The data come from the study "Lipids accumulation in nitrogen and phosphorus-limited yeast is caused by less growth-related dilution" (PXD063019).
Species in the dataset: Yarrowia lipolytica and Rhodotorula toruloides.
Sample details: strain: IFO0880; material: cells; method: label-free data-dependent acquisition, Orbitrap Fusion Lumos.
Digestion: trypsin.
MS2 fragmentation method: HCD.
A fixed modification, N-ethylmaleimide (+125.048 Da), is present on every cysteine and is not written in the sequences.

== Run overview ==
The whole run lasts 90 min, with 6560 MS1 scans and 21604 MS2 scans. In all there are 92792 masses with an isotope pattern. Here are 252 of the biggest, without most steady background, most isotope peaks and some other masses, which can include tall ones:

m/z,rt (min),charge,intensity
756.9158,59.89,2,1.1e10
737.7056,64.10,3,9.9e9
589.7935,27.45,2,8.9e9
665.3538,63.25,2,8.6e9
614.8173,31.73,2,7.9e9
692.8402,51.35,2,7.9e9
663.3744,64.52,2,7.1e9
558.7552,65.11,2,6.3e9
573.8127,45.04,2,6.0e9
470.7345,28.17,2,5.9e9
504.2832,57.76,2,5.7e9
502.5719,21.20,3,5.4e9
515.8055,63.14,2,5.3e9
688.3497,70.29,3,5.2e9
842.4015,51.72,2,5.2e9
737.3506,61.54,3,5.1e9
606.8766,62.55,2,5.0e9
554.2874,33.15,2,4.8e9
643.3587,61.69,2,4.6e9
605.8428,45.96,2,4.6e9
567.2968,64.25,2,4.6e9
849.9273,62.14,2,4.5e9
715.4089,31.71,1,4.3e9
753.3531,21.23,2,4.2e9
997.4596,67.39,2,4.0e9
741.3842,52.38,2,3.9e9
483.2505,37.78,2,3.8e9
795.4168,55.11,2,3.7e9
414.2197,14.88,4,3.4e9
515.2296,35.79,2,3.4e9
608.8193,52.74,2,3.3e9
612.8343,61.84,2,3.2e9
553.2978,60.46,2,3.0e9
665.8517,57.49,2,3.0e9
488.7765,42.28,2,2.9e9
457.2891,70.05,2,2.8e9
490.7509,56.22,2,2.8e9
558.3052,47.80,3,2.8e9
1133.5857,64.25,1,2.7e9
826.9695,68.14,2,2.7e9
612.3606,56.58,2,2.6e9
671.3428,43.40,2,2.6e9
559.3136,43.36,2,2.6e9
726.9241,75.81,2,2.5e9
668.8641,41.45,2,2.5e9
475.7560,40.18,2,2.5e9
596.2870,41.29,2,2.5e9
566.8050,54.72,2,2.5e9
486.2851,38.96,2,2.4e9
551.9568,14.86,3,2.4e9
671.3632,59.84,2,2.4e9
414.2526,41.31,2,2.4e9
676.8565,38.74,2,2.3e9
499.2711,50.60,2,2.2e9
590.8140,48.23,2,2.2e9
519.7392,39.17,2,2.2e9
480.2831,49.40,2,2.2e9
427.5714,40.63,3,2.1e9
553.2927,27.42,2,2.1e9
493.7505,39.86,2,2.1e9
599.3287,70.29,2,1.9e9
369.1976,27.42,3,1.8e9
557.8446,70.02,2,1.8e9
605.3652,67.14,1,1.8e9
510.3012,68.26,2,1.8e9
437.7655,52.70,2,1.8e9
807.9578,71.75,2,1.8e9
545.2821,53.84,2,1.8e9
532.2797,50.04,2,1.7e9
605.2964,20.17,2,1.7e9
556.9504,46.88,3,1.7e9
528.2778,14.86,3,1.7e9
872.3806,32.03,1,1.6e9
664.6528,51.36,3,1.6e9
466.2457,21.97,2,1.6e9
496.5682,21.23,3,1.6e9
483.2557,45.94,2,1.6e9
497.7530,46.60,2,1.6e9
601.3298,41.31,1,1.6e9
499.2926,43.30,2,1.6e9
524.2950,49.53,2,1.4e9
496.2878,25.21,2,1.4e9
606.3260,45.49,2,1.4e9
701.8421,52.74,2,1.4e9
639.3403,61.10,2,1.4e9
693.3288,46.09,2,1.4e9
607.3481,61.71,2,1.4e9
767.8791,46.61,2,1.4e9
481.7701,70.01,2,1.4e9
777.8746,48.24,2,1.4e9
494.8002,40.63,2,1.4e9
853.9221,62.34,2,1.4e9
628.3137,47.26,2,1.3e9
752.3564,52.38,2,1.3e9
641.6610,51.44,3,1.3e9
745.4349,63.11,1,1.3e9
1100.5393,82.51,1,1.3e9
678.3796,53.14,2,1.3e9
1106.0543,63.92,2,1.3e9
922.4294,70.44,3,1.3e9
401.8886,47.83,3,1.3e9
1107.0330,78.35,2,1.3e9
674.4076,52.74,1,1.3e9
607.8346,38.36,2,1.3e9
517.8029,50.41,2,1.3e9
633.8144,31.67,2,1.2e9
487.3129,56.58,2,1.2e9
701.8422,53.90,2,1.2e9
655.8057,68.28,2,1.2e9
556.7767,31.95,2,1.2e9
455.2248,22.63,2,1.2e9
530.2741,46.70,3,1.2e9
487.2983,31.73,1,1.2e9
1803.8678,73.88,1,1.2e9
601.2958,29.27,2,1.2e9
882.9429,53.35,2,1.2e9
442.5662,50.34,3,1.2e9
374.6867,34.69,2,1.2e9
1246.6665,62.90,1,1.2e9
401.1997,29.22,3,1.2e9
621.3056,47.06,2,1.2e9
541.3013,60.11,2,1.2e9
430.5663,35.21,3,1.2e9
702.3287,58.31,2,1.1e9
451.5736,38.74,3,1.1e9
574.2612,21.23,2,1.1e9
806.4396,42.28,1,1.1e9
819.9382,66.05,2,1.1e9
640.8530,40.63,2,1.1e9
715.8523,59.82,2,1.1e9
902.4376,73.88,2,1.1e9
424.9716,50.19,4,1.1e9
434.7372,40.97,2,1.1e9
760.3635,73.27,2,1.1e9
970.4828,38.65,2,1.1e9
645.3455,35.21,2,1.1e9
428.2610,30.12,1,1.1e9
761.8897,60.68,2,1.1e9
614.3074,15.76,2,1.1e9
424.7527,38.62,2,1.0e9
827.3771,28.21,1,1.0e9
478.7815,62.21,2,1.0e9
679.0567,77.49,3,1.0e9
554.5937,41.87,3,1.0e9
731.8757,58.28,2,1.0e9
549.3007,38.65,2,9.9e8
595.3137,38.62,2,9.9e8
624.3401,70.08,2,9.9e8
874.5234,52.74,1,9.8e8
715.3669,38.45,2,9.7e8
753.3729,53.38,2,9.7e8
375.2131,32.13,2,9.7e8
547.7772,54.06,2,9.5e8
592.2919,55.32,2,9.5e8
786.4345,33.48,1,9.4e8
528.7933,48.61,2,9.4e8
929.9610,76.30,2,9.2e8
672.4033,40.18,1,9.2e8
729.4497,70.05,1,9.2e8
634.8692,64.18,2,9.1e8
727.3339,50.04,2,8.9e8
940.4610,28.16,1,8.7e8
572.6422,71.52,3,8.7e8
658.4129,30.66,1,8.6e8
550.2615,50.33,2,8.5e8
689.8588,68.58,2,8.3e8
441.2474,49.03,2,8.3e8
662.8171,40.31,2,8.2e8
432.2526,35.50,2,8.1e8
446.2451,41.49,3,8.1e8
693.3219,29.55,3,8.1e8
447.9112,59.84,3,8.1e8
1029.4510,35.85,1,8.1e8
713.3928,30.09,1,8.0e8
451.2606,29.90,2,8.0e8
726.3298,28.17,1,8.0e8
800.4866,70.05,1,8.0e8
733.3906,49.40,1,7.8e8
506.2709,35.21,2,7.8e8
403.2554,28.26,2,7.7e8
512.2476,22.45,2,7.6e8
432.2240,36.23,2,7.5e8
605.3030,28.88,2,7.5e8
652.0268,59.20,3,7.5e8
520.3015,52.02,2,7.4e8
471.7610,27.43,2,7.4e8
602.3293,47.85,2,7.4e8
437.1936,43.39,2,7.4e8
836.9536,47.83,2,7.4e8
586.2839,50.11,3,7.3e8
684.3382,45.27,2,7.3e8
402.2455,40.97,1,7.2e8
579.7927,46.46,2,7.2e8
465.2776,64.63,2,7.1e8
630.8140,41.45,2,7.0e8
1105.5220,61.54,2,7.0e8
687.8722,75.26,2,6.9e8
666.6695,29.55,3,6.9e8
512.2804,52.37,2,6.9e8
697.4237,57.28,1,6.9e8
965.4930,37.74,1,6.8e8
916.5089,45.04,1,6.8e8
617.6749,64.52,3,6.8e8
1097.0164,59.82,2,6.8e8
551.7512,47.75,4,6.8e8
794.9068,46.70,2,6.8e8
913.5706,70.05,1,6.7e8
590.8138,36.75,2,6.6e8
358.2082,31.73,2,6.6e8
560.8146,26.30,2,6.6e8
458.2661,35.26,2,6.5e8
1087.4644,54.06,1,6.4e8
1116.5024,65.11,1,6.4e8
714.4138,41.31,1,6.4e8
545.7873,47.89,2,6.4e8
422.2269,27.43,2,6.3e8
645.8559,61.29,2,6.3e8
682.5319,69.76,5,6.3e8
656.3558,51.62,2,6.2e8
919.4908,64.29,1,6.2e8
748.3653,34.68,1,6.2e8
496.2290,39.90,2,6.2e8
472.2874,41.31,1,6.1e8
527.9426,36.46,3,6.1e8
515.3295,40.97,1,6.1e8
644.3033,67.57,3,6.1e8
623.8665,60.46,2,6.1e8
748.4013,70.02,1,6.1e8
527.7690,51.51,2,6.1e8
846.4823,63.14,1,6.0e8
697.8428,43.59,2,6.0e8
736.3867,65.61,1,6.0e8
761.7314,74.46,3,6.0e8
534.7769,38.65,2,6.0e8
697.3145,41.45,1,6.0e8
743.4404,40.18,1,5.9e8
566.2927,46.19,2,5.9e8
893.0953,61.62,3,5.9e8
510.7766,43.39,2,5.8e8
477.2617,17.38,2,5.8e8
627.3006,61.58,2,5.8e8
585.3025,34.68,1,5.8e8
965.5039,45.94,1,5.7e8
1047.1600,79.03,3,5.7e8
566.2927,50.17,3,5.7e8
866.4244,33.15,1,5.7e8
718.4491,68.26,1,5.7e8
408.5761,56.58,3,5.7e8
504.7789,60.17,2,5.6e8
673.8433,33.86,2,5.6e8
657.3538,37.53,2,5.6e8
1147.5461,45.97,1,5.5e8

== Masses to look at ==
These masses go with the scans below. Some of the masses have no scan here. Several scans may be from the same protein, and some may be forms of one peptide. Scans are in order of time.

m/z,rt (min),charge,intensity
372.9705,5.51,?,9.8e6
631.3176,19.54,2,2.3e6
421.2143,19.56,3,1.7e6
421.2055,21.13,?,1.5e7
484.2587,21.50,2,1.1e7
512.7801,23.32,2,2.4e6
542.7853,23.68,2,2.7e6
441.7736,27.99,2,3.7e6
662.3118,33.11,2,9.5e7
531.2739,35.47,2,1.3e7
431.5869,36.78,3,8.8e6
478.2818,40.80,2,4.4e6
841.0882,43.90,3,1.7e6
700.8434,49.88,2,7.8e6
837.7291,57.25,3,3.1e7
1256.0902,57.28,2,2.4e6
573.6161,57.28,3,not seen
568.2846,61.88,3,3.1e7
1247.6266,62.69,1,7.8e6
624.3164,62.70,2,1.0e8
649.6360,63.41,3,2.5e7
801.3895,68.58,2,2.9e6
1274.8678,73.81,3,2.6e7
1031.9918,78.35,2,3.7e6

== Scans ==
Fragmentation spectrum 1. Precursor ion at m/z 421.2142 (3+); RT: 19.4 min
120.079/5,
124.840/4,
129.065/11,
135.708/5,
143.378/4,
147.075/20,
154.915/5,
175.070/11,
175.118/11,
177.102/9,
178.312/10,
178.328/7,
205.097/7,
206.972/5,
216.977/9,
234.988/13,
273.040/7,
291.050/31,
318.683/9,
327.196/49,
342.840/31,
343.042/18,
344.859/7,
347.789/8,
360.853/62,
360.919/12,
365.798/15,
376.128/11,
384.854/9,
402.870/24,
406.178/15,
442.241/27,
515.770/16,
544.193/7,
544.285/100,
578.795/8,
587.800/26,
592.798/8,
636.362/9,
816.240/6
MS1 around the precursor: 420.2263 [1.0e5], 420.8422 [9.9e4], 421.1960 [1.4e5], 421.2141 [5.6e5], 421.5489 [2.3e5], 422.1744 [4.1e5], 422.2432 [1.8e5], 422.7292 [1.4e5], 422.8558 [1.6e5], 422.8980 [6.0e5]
What each peak is: y1 +R = 175.118; y5++ = 327.196; y7++ +TE = 442.241; y8++ +F = 515.770; y9++ +G = 544.285; y10++ +S = 587.800; b2 +SS = 175.070; y5-NH3 = 636.362; y5-NH3++ = 318.683; y10-H2O++ = 578.795; a2 = 147.075; internal-GF-CO = 177.102; internal-GF = 205.097; imm F = 120.079
Hits:
1. SSGFTEPPQRR: strong, 95%
From: Uncharacterized protein (FGENESH: predicted gene_5.345, A0A0K3CB10)

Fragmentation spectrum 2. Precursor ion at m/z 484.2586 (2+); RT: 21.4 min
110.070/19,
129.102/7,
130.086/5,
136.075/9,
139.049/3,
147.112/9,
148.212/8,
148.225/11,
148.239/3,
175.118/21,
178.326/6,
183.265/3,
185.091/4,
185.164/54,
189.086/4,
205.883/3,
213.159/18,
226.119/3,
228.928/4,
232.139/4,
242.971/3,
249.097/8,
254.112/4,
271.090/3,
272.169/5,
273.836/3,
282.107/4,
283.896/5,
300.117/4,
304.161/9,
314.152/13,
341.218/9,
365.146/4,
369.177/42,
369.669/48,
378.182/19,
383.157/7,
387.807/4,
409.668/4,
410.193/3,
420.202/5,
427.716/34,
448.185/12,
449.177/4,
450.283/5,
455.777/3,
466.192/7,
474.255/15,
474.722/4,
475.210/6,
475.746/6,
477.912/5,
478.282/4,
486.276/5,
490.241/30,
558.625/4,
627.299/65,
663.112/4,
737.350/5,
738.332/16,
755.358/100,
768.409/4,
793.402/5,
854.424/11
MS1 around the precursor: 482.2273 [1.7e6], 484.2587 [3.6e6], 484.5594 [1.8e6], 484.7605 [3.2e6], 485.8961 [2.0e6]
What each peak is: y1 +R = 175.118; y2 +E = 304.161; y3 +W = 490.241; y4 +H = 627.299; y4++ = 314.152; y5 +Q = 755.358; y5++ = 378.182; y6 +V = 854.424; y6++ = 427.716; b2 +LV = 213.159; b3 +Q = 341.218; b4 +H = 478.282; b6 +WE = 793.402; y5-H2O = 737.350; y5-NH3 = 738.332; y5-H2O++ = 369.177; y5-NH3++ = 369.669; a2 = 185.164; a4 = 450.283; precursor-NH3++ = 475.746; imm H = 110.070
Hits:
1. LVQHWER: very strong, 99%
From: peptidyl-tRNA hydrolase (Rt10032_c07g3226, A0A511KFR4)

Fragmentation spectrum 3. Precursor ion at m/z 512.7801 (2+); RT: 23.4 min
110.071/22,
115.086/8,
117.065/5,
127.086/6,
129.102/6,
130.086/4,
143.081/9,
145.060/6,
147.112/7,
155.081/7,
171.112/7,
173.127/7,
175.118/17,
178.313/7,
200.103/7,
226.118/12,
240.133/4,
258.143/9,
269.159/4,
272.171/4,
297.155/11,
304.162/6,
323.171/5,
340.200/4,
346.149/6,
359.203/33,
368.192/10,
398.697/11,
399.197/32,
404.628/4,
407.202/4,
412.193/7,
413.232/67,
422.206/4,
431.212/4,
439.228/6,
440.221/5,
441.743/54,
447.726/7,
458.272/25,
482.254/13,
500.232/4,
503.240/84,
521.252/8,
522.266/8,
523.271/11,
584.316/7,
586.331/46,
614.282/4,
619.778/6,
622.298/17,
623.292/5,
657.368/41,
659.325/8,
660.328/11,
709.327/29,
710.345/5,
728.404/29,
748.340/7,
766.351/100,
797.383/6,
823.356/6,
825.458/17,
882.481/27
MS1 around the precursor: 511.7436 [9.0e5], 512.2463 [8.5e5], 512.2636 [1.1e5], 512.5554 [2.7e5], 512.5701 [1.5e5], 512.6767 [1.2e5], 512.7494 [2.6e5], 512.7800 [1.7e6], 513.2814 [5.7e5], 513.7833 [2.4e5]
What each peak is: y1 +R = 175.118; y3 +PS = 359.203; y4 +V = 458.272; y5 +Q = 586.331; y6 +A = 657.368; y7 +A = 728.404; y8 +P = 825.458; y8++ = 413.232; y9 +G = 882.481; y9++ = 441.743; b2 +AA = 143.081; b3 +G = 200.103; b4 +P = 297.155; b5 +A = 368.192; b6 +A = 439.228; a2 = 115.086; a4 = 269.159; a5 = 340.200; internal-GP-CO = 127.086; internal-GP = 155.081; internal-AGP = 226.118; internal-PAA = 240.133
Hits:
1. AAGPAAQVPSR: very strong, 99%
From: Pheromone-processing carboxypeptidase KEX1 (Rt10032_c19g6174, A0A511KP58)

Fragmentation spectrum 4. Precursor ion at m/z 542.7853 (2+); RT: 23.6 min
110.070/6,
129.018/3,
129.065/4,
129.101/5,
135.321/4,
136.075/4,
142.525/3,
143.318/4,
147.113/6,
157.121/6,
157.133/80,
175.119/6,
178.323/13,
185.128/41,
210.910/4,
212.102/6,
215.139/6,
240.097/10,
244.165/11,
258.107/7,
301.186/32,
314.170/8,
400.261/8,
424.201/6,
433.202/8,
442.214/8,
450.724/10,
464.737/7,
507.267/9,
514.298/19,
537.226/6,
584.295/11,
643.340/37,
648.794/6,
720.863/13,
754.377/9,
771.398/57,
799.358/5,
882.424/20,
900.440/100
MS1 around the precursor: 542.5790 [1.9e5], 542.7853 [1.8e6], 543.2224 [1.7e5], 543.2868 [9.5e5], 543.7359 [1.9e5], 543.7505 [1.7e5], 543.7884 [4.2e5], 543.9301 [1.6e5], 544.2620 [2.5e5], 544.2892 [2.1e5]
What each peak is: y1 +K = 147.113; y2 +P = 244.165; y3 +G = 301.186; y5 +NV = 514.298; y6 +E = 643.340; y7 +Q = 771.398; y8 +E = 900.440; y8++ = 450.724; y9++ +L = 507.267; b2 +AL = 185.128; b3 +E = 314.170; y1-H2O = 129.101; y7-NH3 = 754.377; y8-H2O = 882.424; y8-NH3++ = 442.214; a2 = 157.133; internal-EQ-H2O = 240.097; internal-EQ = 258.107
Hits:
1. ALEQENVGPK: very strong, 99%
From: Pheromone-processing carboxypeptidase KEX1 (Rt10032_c19g6174, A0A511KP58)

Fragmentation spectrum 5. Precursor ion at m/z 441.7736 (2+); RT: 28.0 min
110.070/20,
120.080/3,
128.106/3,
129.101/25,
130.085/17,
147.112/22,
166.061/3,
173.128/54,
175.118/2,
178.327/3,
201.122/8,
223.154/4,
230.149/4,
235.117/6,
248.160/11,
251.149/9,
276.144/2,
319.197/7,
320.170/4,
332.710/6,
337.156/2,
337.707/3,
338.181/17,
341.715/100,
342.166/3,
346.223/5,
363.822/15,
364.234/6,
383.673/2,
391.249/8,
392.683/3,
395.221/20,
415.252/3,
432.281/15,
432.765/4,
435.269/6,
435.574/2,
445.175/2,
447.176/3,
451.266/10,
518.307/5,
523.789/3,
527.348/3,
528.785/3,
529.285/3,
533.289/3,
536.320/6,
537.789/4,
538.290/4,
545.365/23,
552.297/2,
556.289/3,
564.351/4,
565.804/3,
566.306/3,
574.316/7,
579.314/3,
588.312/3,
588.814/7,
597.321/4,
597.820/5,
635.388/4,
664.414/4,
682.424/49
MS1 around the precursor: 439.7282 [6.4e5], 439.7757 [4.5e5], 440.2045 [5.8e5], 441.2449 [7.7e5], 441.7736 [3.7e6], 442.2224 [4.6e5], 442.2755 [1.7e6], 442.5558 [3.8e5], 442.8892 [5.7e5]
What each peak is: y1 +K = 147.112; y2 +T = 248.160; y3 +A = 319.197; y4 +I = 432.281; y5 +L = 545.365; y6 +H = 682.424; y6++ = 341.715; y7++ +V = 391.249; b2 +TV = 201.122; b3 +H = 338.181; b4 +L = 451.266; b5 +I = 564.351; b6 +A = 635.388; y1-H2O = 129.101; y1-NH3 = 130.085; y2-H2O = 230.149; y4-NH3 = 415.252; y6-H2O = 664.414; y6-H2O++ = 332.710; b3-H2O = 320.170; a2 = 173.128; precursor-H2O++ = 432.765; internal-HL-CO = 223.154; internal-HL = 251.149; internal-HLI = 364.234; internal-HLIA = 435.269; imm H = 110.070
Hits:
1. TVHLIATK: very strong, 99%
From: R3H domain-containing protein (AAT19DRAFT_13681, A0A2T0ACB9)

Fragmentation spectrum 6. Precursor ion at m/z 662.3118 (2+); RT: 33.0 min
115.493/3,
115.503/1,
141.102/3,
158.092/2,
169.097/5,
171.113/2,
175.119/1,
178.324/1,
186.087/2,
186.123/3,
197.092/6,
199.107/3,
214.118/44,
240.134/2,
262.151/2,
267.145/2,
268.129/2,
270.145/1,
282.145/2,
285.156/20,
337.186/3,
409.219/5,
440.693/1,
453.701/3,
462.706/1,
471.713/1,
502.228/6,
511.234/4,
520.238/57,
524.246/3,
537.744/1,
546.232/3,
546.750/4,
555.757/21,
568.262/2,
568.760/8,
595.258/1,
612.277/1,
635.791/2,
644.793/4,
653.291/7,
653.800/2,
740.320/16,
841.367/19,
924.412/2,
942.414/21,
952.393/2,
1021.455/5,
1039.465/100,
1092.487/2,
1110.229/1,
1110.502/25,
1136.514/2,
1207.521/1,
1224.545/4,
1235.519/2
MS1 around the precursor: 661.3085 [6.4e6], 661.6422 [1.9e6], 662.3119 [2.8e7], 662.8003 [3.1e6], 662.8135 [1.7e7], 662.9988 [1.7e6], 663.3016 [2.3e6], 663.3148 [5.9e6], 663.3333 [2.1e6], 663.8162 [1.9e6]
What each peak is: y1 +R = 175.119; y2 +S = 262.151; y3 +F = 409.219; y4 +D = 524.246; y5 +E = 653.291; y6 +S = 740.320; y7 +T = 841.367; y8 +T = 942.414; y8++ = 471.713; y9 +P = 1039.465; y9++ = 520.238; y10 +A = 1110.502; y10++ = 555.757; y11 +N = 1224.545; b2 +VN = 214.118; b3 +A = 285.156; y1-NH3 = 158.092; y8-H2O = 924.412; y8-H2O++ = 462.706; y9-H2O = 1021.455; y9-H2O++ = 511.234; y10-H2O = 1092.487; y10-H2O++ = 546.750; y11-NH3 = 1207.521; b2-NH3 = 197.092; b3-H2O = 267.145; b3-NH3 = 268.129; a2 = 186.123; precursor-NH3++ = 653.800; internal-AP-CO = 141.102; internal-AP = 169.097; internal-PT-CO = 171.113; internal-NA = 186.087; internal-PT = 199.107; internal-APT = 270.145
Hits:
1. VNAPTTSEDFSR: very strong, 99%
From: WD40-repeat-containing domain protein (AAT19DRAFT_13176, A0A2T0ADT8)

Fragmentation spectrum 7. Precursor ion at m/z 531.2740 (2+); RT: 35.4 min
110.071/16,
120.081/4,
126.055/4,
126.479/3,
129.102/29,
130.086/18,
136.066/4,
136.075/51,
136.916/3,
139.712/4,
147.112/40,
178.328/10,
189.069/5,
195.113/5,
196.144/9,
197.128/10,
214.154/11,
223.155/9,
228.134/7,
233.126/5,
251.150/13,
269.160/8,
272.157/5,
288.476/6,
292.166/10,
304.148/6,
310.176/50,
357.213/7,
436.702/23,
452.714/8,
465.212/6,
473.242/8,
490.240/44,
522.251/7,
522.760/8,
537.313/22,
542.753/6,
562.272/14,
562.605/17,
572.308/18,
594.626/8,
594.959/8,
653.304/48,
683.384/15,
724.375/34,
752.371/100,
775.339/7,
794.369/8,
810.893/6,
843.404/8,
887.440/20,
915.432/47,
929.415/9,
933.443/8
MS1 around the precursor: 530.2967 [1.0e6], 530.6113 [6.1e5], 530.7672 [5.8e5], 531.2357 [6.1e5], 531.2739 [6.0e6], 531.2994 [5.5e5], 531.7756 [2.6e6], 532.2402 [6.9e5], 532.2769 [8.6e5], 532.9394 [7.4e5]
What each peak is: y1 +K = 147.112; y2 +Y = 310.176; y4 +YV = 572.308; b4 = 490.240; b5 +Y = 653.304; b6 +V = 752.371; b7 +Y = 915.432; y1-H2O = 129.102; y1-NH3 = 130.086; y2-H2O = 292.166; a6 = 724.375; a7 = 887.440; precursor-NH3++ = 522.760; imm F = 120.081; imm Y = 136.075
Hits:
1. RAFDYVYK: weak, 60%
From: Alpha beta-hydrolase (FGENESH: predicted gene_1.380, A0A0K3C4H6), if the peptide is right

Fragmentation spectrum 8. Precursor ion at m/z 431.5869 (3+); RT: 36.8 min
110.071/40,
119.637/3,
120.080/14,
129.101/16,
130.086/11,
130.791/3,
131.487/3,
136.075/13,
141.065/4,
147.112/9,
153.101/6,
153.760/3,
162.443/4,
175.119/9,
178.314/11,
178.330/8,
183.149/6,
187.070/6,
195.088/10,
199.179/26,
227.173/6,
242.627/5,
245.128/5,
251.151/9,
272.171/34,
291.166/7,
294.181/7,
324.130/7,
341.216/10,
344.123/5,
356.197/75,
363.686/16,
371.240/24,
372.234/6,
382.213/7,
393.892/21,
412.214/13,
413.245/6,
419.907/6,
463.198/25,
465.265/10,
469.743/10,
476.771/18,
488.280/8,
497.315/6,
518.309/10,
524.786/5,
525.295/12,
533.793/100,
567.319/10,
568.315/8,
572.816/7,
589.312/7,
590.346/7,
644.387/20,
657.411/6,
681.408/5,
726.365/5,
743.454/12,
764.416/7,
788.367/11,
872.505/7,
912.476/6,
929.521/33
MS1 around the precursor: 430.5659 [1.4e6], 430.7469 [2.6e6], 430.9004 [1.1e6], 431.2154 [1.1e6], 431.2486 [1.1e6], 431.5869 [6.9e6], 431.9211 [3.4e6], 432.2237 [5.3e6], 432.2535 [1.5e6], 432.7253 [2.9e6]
What each peak is: y1 +K = 147.112; y3 +PP = 341.216; y4 +R = 497.315; y5 +F = 644.387; y6 +V = 743.454; y6++ = 372.234; y7 +E = 872.505; y8 +G = 929.521; y8++ = 465.265; y9++ +H = 533.793; y9+++ = 356.197; y10++ +L = 590.346; y10+++ = 393.892; b2 +LL = 227.173; b8++ = 476.771; b9++ +P = 525.295; y1-H2O = 129.101; y1-NH3 = 130.086; y8-NH3 = 912.476; y9-H2O++ = 524.786; a2 = 199.179; internal-GE = 187.070; internal-HG = 195.088; internal-LH = 251.151; internal-HGE = 324.130; imm H = 110.071; imm F = 120.080
Hits:
1. LLHGEVFRPPK: very strong, 99%
From: Transmembrane 9 superfamily member (FGENESH: predicted gene_3.320, A0A0K3CAU8)

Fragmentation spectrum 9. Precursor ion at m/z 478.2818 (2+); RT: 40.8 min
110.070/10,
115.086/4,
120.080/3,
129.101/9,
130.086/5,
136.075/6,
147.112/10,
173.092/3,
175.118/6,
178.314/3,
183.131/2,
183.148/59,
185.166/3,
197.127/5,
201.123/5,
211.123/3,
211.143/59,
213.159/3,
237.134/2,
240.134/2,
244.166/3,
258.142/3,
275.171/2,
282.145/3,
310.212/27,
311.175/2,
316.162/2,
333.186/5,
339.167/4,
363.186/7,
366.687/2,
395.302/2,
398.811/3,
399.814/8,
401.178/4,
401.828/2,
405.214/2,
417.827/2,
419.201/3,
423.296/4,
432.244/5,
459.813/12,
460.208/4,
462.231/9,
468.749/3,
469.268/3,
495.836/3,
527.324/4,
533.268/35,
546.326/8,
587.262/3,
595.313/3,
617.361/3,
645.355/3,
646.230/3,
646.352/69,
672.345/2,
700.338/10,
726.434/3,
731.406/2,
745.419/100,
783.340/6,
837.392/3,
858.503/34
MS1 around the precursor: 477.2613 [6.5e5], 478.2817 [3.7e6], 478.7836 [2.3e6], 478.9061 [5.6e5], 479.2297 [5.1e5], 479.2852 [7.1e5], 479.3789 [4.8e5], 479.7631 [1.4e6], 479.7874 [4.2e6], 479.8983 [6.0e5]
What each peak is: y1 +R = 175.118; y3 +SA = 333.186; y4 +E = 462.231; y5 +A = 533.268; y6 +L = 646.352; y7 +V = 745.419; y8 +L = 858.503; b2 +PL = 211.143; b3 +V = 310.212; b4 +L = 423.296; y3-NH3 = 316.162; a2 = 183.148; a4 = 395.302; internal-LV-CO = 185.166; internal-LV = 213.159
Hits:
1. PLVLAESAR: very strong, 99%
From: Uncharacterized protein (FGENESH: predicted gene_5.345, A0A0K3CB10)

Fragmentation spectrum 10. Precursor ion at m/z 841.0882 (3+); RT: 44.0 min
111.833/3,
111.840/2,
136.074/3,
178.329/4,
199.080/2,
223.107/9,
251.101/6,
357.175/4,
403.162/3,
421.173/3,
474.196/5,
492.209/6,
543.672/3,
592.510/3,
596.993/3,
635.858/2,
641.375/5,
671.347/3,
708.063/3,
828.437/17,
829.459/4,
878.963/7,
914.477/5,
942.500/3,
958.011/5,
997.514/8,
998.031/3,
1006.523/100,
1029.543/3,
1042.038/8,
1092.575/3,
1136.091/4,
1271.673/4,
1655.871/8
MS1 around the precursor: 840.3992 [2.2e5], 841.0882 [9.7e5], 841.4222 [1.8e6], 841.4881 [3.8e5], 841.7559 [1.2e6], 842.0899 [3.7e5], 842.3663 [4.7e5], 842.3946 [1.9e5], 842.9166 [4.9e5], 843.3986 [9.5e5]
What each peak is: y6 = 641.375; y8 +ST = 829.459; y13 = 1271.673; y17 = 1655.871; y17++ = 828.437; y18++ +T = 878.963; y19++ +A = 914.477; y20++ +S = 958.011; y21++ +P = 1006.523; y22++ +A = 1042.038; y23++ +T = 1092.575; y24++ +S = 1136.091; b2 +SY = 251.101; y21-H2O++ = 997.514; b4-H2O = 421.173; b5-H2O = 492.209; a2 = 223.107; internal-STAP = 357.175; imm Y = 136.074
Hits:
1. SYSTAPSATPSSINGASLSTPSGPRK: strong, 90%
From: Uncharacterized protein (FGENESH: predicted gene_5.345, A0A0K3CB10)

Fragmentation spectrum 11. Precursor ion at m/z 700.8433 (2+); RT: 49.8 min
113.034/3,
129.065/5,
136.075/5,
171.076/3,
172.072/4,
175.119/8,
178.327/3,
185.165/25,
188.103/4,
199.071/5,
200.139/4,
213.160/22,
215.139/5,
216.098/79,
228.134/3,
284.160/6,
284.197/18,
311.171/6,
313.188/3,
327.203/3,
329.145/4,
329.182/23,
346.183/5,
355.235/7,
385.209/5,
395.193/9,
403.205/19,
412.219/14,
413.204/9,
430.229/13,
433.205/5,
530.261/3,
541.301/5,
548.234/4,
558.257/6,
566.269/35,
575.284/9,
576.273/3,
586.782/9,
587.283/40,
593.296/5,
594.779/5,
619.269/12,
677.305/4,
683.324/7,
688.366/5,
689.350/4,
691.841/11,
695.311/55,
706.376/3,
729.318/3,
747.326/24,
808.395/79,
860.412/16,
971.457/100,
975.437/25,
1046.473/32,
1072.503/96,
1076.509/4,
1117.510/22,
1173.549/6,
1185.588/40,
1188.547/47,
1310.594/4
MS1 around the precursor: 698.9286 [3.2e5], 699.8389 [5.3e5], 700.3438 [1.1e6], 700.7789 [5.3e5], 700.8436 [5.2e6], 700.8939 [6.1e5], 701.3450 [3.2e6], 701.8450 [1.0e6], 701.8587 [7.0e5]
What each peak is: y1 +R = 175.119; y3 +GN = 346.183; y4 +G = 403.205; y5 +Y = 566.269; y6 +E = 695.311; y7 +L = 808.395; y8 +Y = 971.457; y9 +T = 1072.503; y10 +L = 1185.588; b2 +TN = 216.098; b3 +L = 329.182; b4 +T = 430.229; b5 +Y = 593.296; b6 +L = 706.376; y6-H2O = 677.305; b2-NH3 = 199.071; b3-H2O = 311.171; b4-H2O = 412.219; b4-NH3 = 413.204; b5-H2O = 575.284; b6-H2O = 688.366; b6-NH3 = 689.350; a2 = 188.103; precursor-H2O++ = 691.841; internal-GN = 172.072; internal-NL-CO = 200.139; internal-LT = 215.139; internal-NL = 228.134; imm Y = 136.075
Hits:
1. TNLTYLEYGGNR: very strong, 99%
From: Protein phosphatase 1 regulatory subunit 7 (FGENESH: predicted gene_8.81, A0A0K3CIQ9)

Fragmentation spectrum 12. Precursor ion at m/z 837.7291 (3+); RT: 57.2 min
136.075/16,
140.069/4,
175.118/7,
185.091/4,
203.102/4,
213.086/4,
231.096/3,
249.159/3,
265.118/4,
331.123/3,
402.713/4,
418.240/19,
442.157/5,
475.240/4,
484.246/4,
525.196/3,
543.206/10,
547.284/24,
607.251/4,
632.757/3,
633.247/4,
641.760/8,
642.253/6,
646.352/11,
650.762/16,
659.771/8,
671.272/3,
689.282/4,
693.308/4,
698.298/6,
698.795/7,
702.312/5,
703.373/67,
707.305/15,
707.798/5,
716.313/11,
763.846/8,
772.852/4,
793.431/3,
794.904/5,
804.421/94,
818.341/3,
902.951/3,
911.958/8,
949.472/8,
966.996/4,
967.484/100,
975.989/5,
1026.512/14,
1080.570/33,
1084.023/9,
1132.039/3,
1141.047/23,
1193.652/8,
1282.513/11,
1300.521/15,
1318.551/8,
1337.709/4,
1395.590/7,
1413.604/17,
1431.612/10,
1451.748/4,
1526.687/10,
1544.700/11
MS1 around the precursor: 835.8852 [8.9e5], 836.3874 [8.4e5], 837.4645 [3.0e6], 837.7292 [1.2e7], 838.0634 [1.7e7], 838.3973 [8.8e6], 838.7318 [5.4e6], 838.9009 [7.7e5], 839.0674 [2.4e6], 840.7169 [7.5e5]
What each peak is: y1 +R = 175.118; y4 +GSV = 418.240; y5 +E = 547.284; y6 +V = 646.352; y7 +G = 703.373; y8 +T = 804.421; y8++ = 402.713; y9 +Y = 967.484; y9++ = 484.246; y10 +L = 1080.570; y11 +L = 1193.652; y13 +GS = 1337.709; y14 +N = 1451.748; y15++ +H = 794.904; y17++ +FS = 911.958; y18++ +Q = 975.989; y19++ +T = 1026.512; y20++ +D = 1084.023; y21++ +N = 1141.047; b2 +ET = 231.096; b12++ = 659.771; b13 +L = 1431.612; b13++ = 716.313; b14 +L = 1544.700; b14++ = 772.852; y9-H2O = 949.472; y9-H2O++ = 475.240; y17-H2O++ = 902.951; y21-H2O++ = 1132.039; b2-H2O = 213.086; b4-H2O = 442.157; b5-H2O = 543.206; b11-H2O++ = 607.251; b12-H2O = 1300.521; b12-H2O++ = 650.762; b13-H2O = 1413.604; b13-H2O++ = 707.305; b13-NH3++ = 707.798; b14-H2O = 1526.687; b14-H2O++ = 763.846; a2 = 203.102; internal-YT = 265.118; internal-TND = 331.123; imm Y = 136.075
Hits:
1. ETNDTQFSHNGSLLYTGVEGSVR: very strong, 99%
From: WD40-repeat-containing domain protein (AAT19DRAFT_13176, A0A2T0ADT8)

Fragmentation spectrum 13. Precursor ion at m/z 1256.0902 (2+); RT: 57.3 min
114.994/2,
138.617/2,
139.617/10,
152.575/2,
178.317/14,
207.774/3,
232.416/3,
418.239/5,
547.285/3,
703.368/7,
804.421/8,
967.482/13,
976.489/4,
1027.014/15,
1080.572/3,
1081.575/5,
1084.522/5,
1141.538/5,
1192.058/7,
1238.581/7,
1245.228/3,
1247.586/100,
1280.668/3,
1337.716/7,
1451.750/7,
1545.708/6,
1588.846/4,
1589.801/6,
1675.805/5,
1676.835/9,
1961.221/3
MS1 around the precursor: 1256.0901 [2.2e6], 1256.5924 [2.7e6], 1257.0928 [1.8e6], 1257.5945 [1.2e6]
The same neutral mass as scan 12, in a different charge state and at about the same time. Recurring here: that scan's y4, y5, y7, y8, y9, y10, y13 and y14.
What each peak is: y4 = 418.239; y5 +E = 547.285; y7 +GV = 703.368; y8 +T = 804.421; y9 +Y = 967.482; y10 +L = 1080.572; y12 +SL = 1280.668; y13 +G = 1337.716; y14 +N = 1451.750; precursor-NH3++ = 1247.586
Hits:
1. ETNDTQFSHNGSLLYTGVEGSVR: strong, 90%
From: WD40-repeat-containing domain protein (AAT19DRAFT_13176, A0A2T0ADT8)

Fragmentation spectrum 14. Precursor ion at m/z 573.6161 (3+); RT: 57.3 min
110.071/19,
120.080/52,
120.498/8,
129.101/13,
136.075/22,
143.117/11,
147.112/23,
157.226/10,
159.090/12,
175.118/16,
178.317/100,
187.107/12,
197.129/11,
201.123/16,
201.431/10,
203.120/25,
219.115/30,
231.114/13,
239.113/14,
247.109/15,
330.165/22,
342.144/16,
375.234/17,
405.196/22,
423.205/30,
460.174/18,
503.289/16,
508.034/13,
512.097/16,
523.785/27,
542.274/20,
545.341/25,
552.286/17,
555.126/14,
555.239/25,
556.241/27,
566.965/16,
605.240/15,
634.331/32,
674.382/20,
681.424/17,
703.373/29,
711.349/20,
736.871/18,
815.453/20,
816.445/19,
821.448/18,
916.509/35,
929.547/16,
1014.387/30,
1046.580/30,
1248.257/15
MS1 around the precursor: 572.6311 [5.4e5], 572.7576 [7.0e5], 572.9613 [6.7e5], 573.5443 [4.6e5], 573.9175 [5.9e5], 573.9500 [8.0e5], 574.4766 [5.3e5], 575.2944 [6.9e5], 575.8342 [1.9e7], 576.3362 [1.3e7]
What each peak is: y1 +R = 175.118; y3 +LS = 375.234; y5 +GI = 545.341; y6 +E = 674.382; y7 +F = 821.448; y9++ +PQ = 523.785; y13++ = 736.871; b2 +M(ox)V = 247.109; y11-NH3++ = 634.331; a2 = 219.115; precursor-CH4SO+++ = 552.286; imm H = 110.071; imm F = 120.080
Hits:
1. M(ox)VMGHTPQFEGILSR: strong, 90%
2. MVM(ox)GHTPQFEGILSR: very weak, 5%
From: Metallo-dependent phosphatase-like protein (FGENESH: predicted gene_1.708, A0A0K3C8B7)

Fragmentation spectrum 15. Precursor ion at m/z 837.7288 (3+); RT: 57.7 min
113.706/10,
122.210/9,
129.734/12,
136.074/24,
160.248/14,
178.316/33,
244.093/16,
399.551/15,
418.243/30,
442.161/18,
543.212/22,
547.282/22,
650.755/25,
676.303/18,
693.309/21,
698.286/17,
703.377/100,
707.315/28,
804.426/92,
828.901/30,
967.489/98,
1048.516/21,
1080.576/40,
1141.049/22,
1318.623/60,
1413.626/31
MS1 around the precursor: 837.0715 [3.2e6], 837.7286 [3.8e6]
The same precursor as scan 12. The peaks in common include that scan's y4, y5, y7, y8, y9, y10 and y21++.
What each peak is: y4 = 418.243; y5 +E = 547.282; y7 +GV = 703.377; y8 +T = 804.426; y9 +Y = 967.489; y10 +L = 1080.576; y21++ = 1141.049; b4-H2O = 442.161; b5-H2O = 543.212; b13-H2O++ = 707.315; imm Y = 136.074
Hits:
1. ETNDTQFSHNGSLLYTGVEGSVR: strong, 90%
From: WD40-repeat-containing domain protein (AAT19DRAFT_13176, A0A2T0ADT8)

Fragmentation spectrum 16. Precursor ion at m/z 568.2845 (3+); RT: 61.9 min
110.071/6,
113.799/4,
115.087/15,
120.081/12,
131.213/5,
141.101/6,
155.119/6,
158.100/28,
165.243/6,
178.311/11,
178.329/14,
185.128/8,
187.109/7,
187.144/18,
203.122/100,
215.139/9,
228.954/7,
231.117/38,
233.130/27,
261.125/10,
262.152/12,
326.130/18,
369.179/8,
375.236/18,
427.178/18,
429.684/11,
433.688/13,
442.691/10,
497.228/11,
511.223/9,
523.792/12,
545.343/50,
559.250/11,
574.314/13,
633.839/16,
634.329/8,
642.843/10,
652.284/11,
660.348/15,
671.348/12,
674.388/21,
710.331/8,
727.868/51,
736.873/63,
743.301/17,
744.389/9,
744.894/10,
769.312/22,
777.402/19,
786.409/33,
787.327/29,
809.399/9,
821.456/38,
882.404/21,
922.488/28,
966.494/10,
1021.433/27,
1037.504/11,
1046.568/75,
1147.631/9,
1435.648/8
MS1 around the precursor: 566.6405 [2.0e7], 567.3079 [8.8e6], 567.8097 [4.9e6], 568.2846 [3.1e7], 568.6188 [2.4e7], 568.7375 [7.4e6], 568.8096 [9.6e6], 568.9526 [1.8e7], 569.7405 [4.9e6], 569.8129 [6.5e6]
Relative to scan 14, this peptide measures about 15.99 Da lighter. Shared peaks include that scan's y3, y5, y6, y7, y9++ and y13++. Moved by the same mass: scan 14's b2 to 231.117.
What each peak is: y2 +SR = 262.152; y3 +L = 375.236; y5 +GI = 545.343; y6 +E = 674.388; y7 +F = 821.456; y9 +PQ = 1046.568; y9++ = 523.792; y10 +T = 1147.631; y10++ = 574.314; y11++ +H = 642.843; y12++ +G = 671.348; y13++ +M = 736.873; y14++ +V = 786.409; b2 +MV = 231.117; b8 = 882.404; y11-H2O++ = 633.839; y11-NH3++ = 634.329; y13-H2O++ = 727.868; y14-H2O++ = 777.402; a2 = 203.122; internal-MGH = 326.130; internal-MGHT = 427.178; imm H = 110.071; imm F = 120.081
Hits:
1. MVMGHTPQFEGILSR: very strong, 99%
From: Metallo-dependent phosphatase-like protein (FGENESH: predicted gene_1.708, A0A0K3C8B7)

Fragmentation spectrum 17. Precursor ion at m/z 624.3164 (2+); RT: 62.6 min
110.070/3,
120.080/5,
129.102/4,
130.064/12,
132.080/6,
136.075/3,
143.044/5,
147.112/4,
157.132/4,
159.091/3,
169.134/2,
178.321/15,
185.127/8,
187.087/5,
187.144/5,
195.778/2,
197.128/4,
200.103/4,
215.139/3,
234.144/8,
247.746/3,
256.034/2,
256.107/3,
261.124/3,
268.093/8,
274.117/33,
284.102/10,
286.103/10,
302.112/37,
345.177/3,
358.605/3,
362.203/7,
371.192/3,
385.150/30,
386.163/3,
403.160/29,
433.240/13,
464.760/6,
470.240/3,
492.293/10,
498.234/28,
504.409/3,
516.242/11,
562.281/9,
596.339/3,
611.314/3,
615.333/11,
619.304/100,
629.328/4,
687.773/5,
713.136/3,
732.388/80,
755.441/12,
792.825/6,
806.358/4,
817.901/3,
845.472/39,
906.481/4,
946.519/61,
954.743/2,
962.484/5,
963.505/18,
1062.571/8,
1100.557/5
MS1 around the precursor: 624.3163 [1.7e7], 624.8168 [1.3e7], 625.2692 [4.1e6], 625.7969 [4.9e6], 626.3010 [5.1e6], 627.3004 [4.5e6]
What each peak is: y1 +K = 147.112; y2 +S = 234.144; y3 +Q = 362.203; y4 +A = 433.240; y5 +E = 562.281; y6 +G = 619.304; y7 +I = 732.388; y8 +L = 845.472; y9 +T = 946.519; b2 +DW = 302.112; b3 +T = 403.160; b4 +L = 516.242; b5 +I = 629.328; y1-H2O = 129.102; y3-NH3 = 345.177; y9-H2O++ = 464.760; b2-H2O = 284.102; b3-H2O = 385.150; b4-H2O = 498.234; b5-H2O = 611.314; a2 = 274.117; internal-TL-CO = 187.144; internal-TL-H2O = 197.128; internal-AQ = 200.103; internal-TL = 215.139; internal-IGEA = 371.192; internal-GEAQ = 386.163; imm W = 159.091
Hits:
1. DWTLIGEAQSK: very strong, 99%
From: Pheromone-processing carboxypeptidase KEX1 (Rt10032_c19g6174, A0A511KP58)

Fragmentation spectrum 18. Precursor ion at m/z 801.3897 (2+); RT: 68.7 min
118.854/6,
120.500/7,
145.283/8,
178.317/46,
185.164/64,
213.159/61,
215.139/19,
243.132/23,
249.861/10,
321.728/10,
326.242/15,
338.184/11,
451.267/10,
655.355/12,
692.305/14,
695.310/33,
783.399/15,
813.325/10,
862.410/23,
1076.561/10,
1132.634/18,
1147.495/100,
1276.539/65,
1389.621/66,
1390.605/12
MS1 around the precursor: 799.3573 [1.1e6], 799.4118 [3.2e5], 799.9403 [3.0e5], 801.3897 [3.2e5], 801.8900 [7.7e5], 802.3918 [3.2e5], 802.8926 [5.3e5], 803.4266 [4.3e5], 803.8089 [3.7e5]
What each peak is: y6 = 692.305; y8 +GL = 862.410; y10 +GC = 1147.495; y11 +E = 1276.539; y12 +L = 1389.621; y12++ = 695.310; b2 +LV = 213.159; b3 +L = 326.242; a2 = 185.164; internal-LE-CO = 215.139; internal-LE = 243.132
Hits:
1. LVLEGCGLDDESVK: strong, 90%
From: Phosducin domain-containing protein (FGENESH: predicted gene_3.556, A0A0K3C942)

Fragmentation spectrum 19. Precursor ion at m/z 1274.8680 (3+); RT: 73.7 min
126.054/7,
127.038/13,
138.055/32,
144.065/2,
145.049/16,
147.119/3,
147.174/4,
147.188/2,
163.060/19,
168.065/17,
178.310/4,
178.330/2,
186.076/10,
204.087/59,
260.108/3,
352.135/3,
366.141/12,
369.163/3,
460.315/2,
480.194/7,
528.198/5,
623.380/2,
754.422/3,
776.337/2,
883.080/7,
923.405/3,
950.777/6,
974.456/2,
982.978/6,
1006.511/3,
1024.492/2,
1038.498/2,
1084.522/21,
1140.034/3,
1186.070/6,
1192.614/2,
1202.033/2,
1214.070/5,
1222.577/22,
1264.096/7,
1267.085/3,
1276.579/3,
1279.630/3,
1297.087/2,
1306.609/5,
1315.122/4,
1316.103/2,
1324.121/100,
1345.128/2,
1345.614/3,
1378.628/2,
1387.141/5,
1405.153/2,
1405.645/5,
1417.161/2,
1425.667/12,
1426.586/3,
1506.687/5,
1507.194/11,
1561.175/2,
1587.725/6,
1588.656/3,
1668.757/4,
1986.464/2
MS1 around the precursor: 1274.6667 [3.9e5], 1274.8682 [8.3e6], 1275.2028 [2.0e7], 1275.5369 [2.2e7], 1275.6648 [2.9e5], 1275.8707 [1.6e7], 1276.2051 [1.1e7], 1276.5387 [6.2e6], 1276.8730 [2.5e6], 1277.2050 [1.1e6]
What each peak is: y4 = 460.315; y5 +Y = 623.380; y6 +M = 754.422; y8 +HD = 1006.511; y10 +SW = 1279.630; y16++ = 982.978; b3 +YGM = 352.135; b4 +Q = 480.194; b7 +PQA = 776.337; b8 +F = 923.405; y16-NH3++ = 974.456; y17-NH3++ = 1038.498; ox HexNAc fragment = 138.055; ox HexNAc fragment = 144.065; ox HexNAc-2H2O = 168.065; ox HexNAc-H2O = 186.076; ox HexNAc = 204.087; ox HexHexNAc = 366.141; ox Hex2HexNAc = 528.198; Y1+++ = 883.080; Y2+++ = 950.777; Y0++ = 1222.577; Y1++ = 1324.121; Y2++ = 1425.667; Y3++ = 1506.687; Y4++ = 1587.725; internal-MQ = 260.108; Y3++ iso1 = 1507.194
Hits:
1. YGMQPQAFN(HexNAc2Hex6)QSWHDMYTLVK: strong, 90%
From: BY PROTMAP: gi|472587347|gb|EMS24846.1| acyltransferase domain-containing protein [Rhodosporidium toruloides NP11] gi|647401276|emb|CDR47404.1| RHTO0S14e03202g1_1 [Rhodosporidium toruloides] (FGENESH: predicted gene_2.632, A0A0K3CAC5)

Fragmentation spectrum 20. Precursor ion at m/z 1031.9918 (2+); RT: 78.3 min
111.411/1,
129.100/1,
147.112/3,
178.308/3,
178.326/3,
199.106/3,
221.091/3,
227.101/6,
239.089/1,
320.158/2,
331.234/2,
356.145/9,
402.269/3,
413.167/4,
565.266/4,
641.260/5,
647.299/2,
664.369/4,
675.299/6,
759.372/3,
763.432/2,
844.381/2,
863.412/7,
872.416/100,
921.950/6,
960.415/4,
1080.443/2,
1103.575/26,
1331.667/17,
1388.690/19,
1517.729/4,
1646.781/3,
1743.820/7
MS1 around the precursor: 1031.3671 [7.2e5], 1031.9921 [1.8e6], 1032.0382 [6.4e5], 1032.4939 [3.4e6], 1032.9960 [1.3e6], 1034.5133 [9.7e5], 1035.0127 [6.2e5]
What each peak is: y1 +K = 147.112; y3 +AL = 331.234; y4 +A = 402.269; y6 +FD = 664.369; y7 +V = 763.432; y10 +PNE = 1103.575; y12 +PM = 1331.667; y13 +G = 1388.690; y14 +E = 1517.729; y14++ = 759.372; y15 +E = 1646.781; y16 +P = 1743.820; y16++ = 872.416; y17++ +V = 921.950; b2 +YG = 221.091; b3 +V = 320.158; b6 +PEE = 675.299; b9 +GPM = 960.415; y16-H2O++ = 863.412; a6 = 647.299; internal-PE-CO = 199.106; internal-PE = 227.101; internal-PEE = 356.145; internal-PEEG = 413.167; internal-PEEGPM = 641.260
Hits:
1. YGVPEEGPMPNEVFDAALK: very strong, 99%
From: Alpha beta-hydrolase (FGENESH: predicted gene_1.380, A0A0K3C4H6)

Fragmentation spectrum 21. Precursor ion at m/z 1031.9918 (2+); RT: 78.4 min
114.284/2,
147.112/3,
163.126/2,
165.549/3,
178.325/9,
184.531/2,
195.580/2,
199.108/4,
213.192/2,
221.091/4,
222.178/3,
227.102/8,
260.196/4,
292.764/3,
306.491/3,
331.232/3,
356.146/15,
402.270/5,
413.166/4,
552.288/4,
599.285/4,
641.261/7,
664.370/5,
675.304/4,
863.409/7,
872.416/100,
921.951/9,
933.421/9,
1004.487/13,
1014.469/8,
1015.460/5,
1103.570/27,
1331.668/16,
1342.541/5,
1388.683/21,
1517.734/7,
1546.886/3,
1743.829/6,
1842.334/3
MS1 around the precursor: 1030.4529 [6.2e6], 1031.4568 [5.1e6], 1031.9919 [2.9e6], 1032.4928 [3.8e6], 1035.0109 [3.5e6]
Same precursor as scan 20 and at about the same time. The peaks in common include scan 20's y6, y10, y12, y13, y14, y16, y16++ and y17++.
What each peak is: y1 +K = 147.112; y2 +L = 260.196; y3 +A = 331.232; y4 +A = 402.270; y6 +FD = 664.370; y10 = 1103.570; y10++ = 552.288; y12 +PM = 1331.668; y13 +G = 1388.683; y14 +E = 1517.734; y16 +PE = 1743.829; y16++ = 872.416; y17++ +V = 921.951; b2 +YG = 221.091; b6 = 675.304; y16-H2O++ = 863.409; internal-PE-CO = 199.108; internal-PE = 227.102; internal-PEE = 356.146; internal-PEEG = 413.166; internal-PEEGPM = 641.261
Hits:
1. YGVPEEGPMPNEVFDAALK: very strong, 99%
From: Alpha beta-hydrolase (FGENESH: predicted gene_1.380, A0A0K3C4H6)

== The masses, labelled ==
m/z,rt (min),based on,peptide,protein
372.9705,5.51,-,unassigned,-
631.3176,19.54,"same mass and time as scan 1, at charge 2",SSGFTEPPQRR,Uncharacterized protein (A0A0K3CB10)
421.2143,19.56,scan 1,SSGFTEPPQRR,Uncharacterized protein (A0A0K3CB10)
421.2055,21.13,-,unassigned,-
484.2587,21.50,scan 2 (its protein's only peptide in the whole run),LVQHWER,peptidyl-tRNA hydrolase (A0A511KFR4) (rests on one peptide)
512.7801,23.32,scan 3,AAGPAAQVPSR,Pheromone-processing carboxypeptidase KEX1 (A0A511KP58)
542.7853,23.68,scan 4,ALEQENVGPK,Pheromone-processing carboxypeptidase KEX1 (A0A511KP58)
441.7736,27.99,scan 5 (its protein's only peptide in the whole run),TVHLIATK,R3H domain-containing protein (A0A2T0ACB9) (rests on one peptide)
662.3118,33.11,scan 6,VNAPTTSEDFSR,WD40-repeat-containing domain protein (A0A2T0ADT8)
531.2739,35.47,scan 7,RAFDYVYK (uncertain),"Alpha beta-hydrolase (A0A0K3C4H6), if the peptide is right"
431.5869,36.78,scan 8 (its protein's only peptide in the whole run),LLHGEVFRPPK,Transmembrane 9 superfamily member (A0A0K3CAU8) (rests on one peptide)
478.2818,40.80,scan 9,PLVLAESAR,Uncharacterized protein (A0A0K3CB10)
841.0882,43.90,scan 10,SYSTAPSATPSSINGASLSTPSGPRK,Uncharacterized protein (A0A0K3CB10)
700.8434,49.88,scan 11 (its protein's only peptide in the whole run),TNLTYLEYGGNR,Protein phosphatase 1 regulatory subunit 7 (A0A0K3CIQ9) (rests on one peptide)
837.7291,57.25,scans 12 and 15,ETNDTQFSHNGSLLYTGVEGSVR,WD40-repeat-containing domain protein (A0A2T0ADT8)
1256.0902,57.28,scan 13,ETNDTQFSHNGSLLYTGVEGSVR,WD40-repeat-containing domain protein (A0A2T0ADT8)
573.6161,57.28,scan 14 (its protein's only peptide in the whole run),M(ox)VMGHTPQFEGILSR (site uncertain),Metallo-dependent phosphatase-like protein (A0A0K3C8B7) (rests on one peptide)
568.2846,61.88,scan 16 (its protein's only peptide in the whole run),MVMGHTPQFEGILSR,Metallo-dependent phosphatase-like protein (A0A0K3C8B7) (rests on one peptide)
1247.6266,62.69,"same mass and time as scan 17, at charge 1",DWTLIGEAQSK,Pheromone-processing carboxypeptidase KEX1 (A0A511KP58)
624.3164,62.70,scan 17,DWTLIGEAQSK,Pheromone-processing carboxypeptidase KEX1 (A0A511KP58)
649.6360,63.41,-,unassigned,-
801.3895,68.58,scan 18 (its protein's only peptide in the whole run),LVLEGCGLDDESVK,Phosducin domain-containing protein (A0A0K3C942) (rests on one peptide)
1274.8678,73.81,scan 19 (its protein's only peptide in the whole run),YGMQPQAFN(HexNAc2Hex6)QSWHDMYTLVK,BY PROTMAP: gi|472587347|gb|EMS24846.1| acyltransferase domain-containing protein [Rhodosporidium toruloides NP11] gi|647401276|emb|CDR47404.1| RHTO0S14e03202g1_1 [Rhodosporidium toruloides] (A0A0K3CAC5) (rests on one peptide)
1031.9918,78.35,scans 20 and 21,YGVPEEGPMPNEVFDAALK,Alpha beta-hydrolase (A0A0K3C4H6)

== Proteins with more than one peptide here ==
- Scans 1, 9 and 10: 3 peptides of Uncharacterized protein (FGENESH: predicted gene_5.345, A0A0K3CB10). These scans cover residues 704-729, 763-771 and 849-859 of its 938 residues.
- Scans 3, 4 and 17: 3 peptides of Pheromone-processing carboxypeptidase KEX1 (Rt10032_c19g6174, A0A511KP58). These scans cover residues 493-503 and 1300-1320 of its 1597 residues.
- Scans 6, 12, 13 and 15: 2 peptides of WD40-repeat-containing domain protein (AAT19DRAFT_13176, A0A2T0ADT8). These scans cover residues 2-13 and 153-175 of its 304 residues.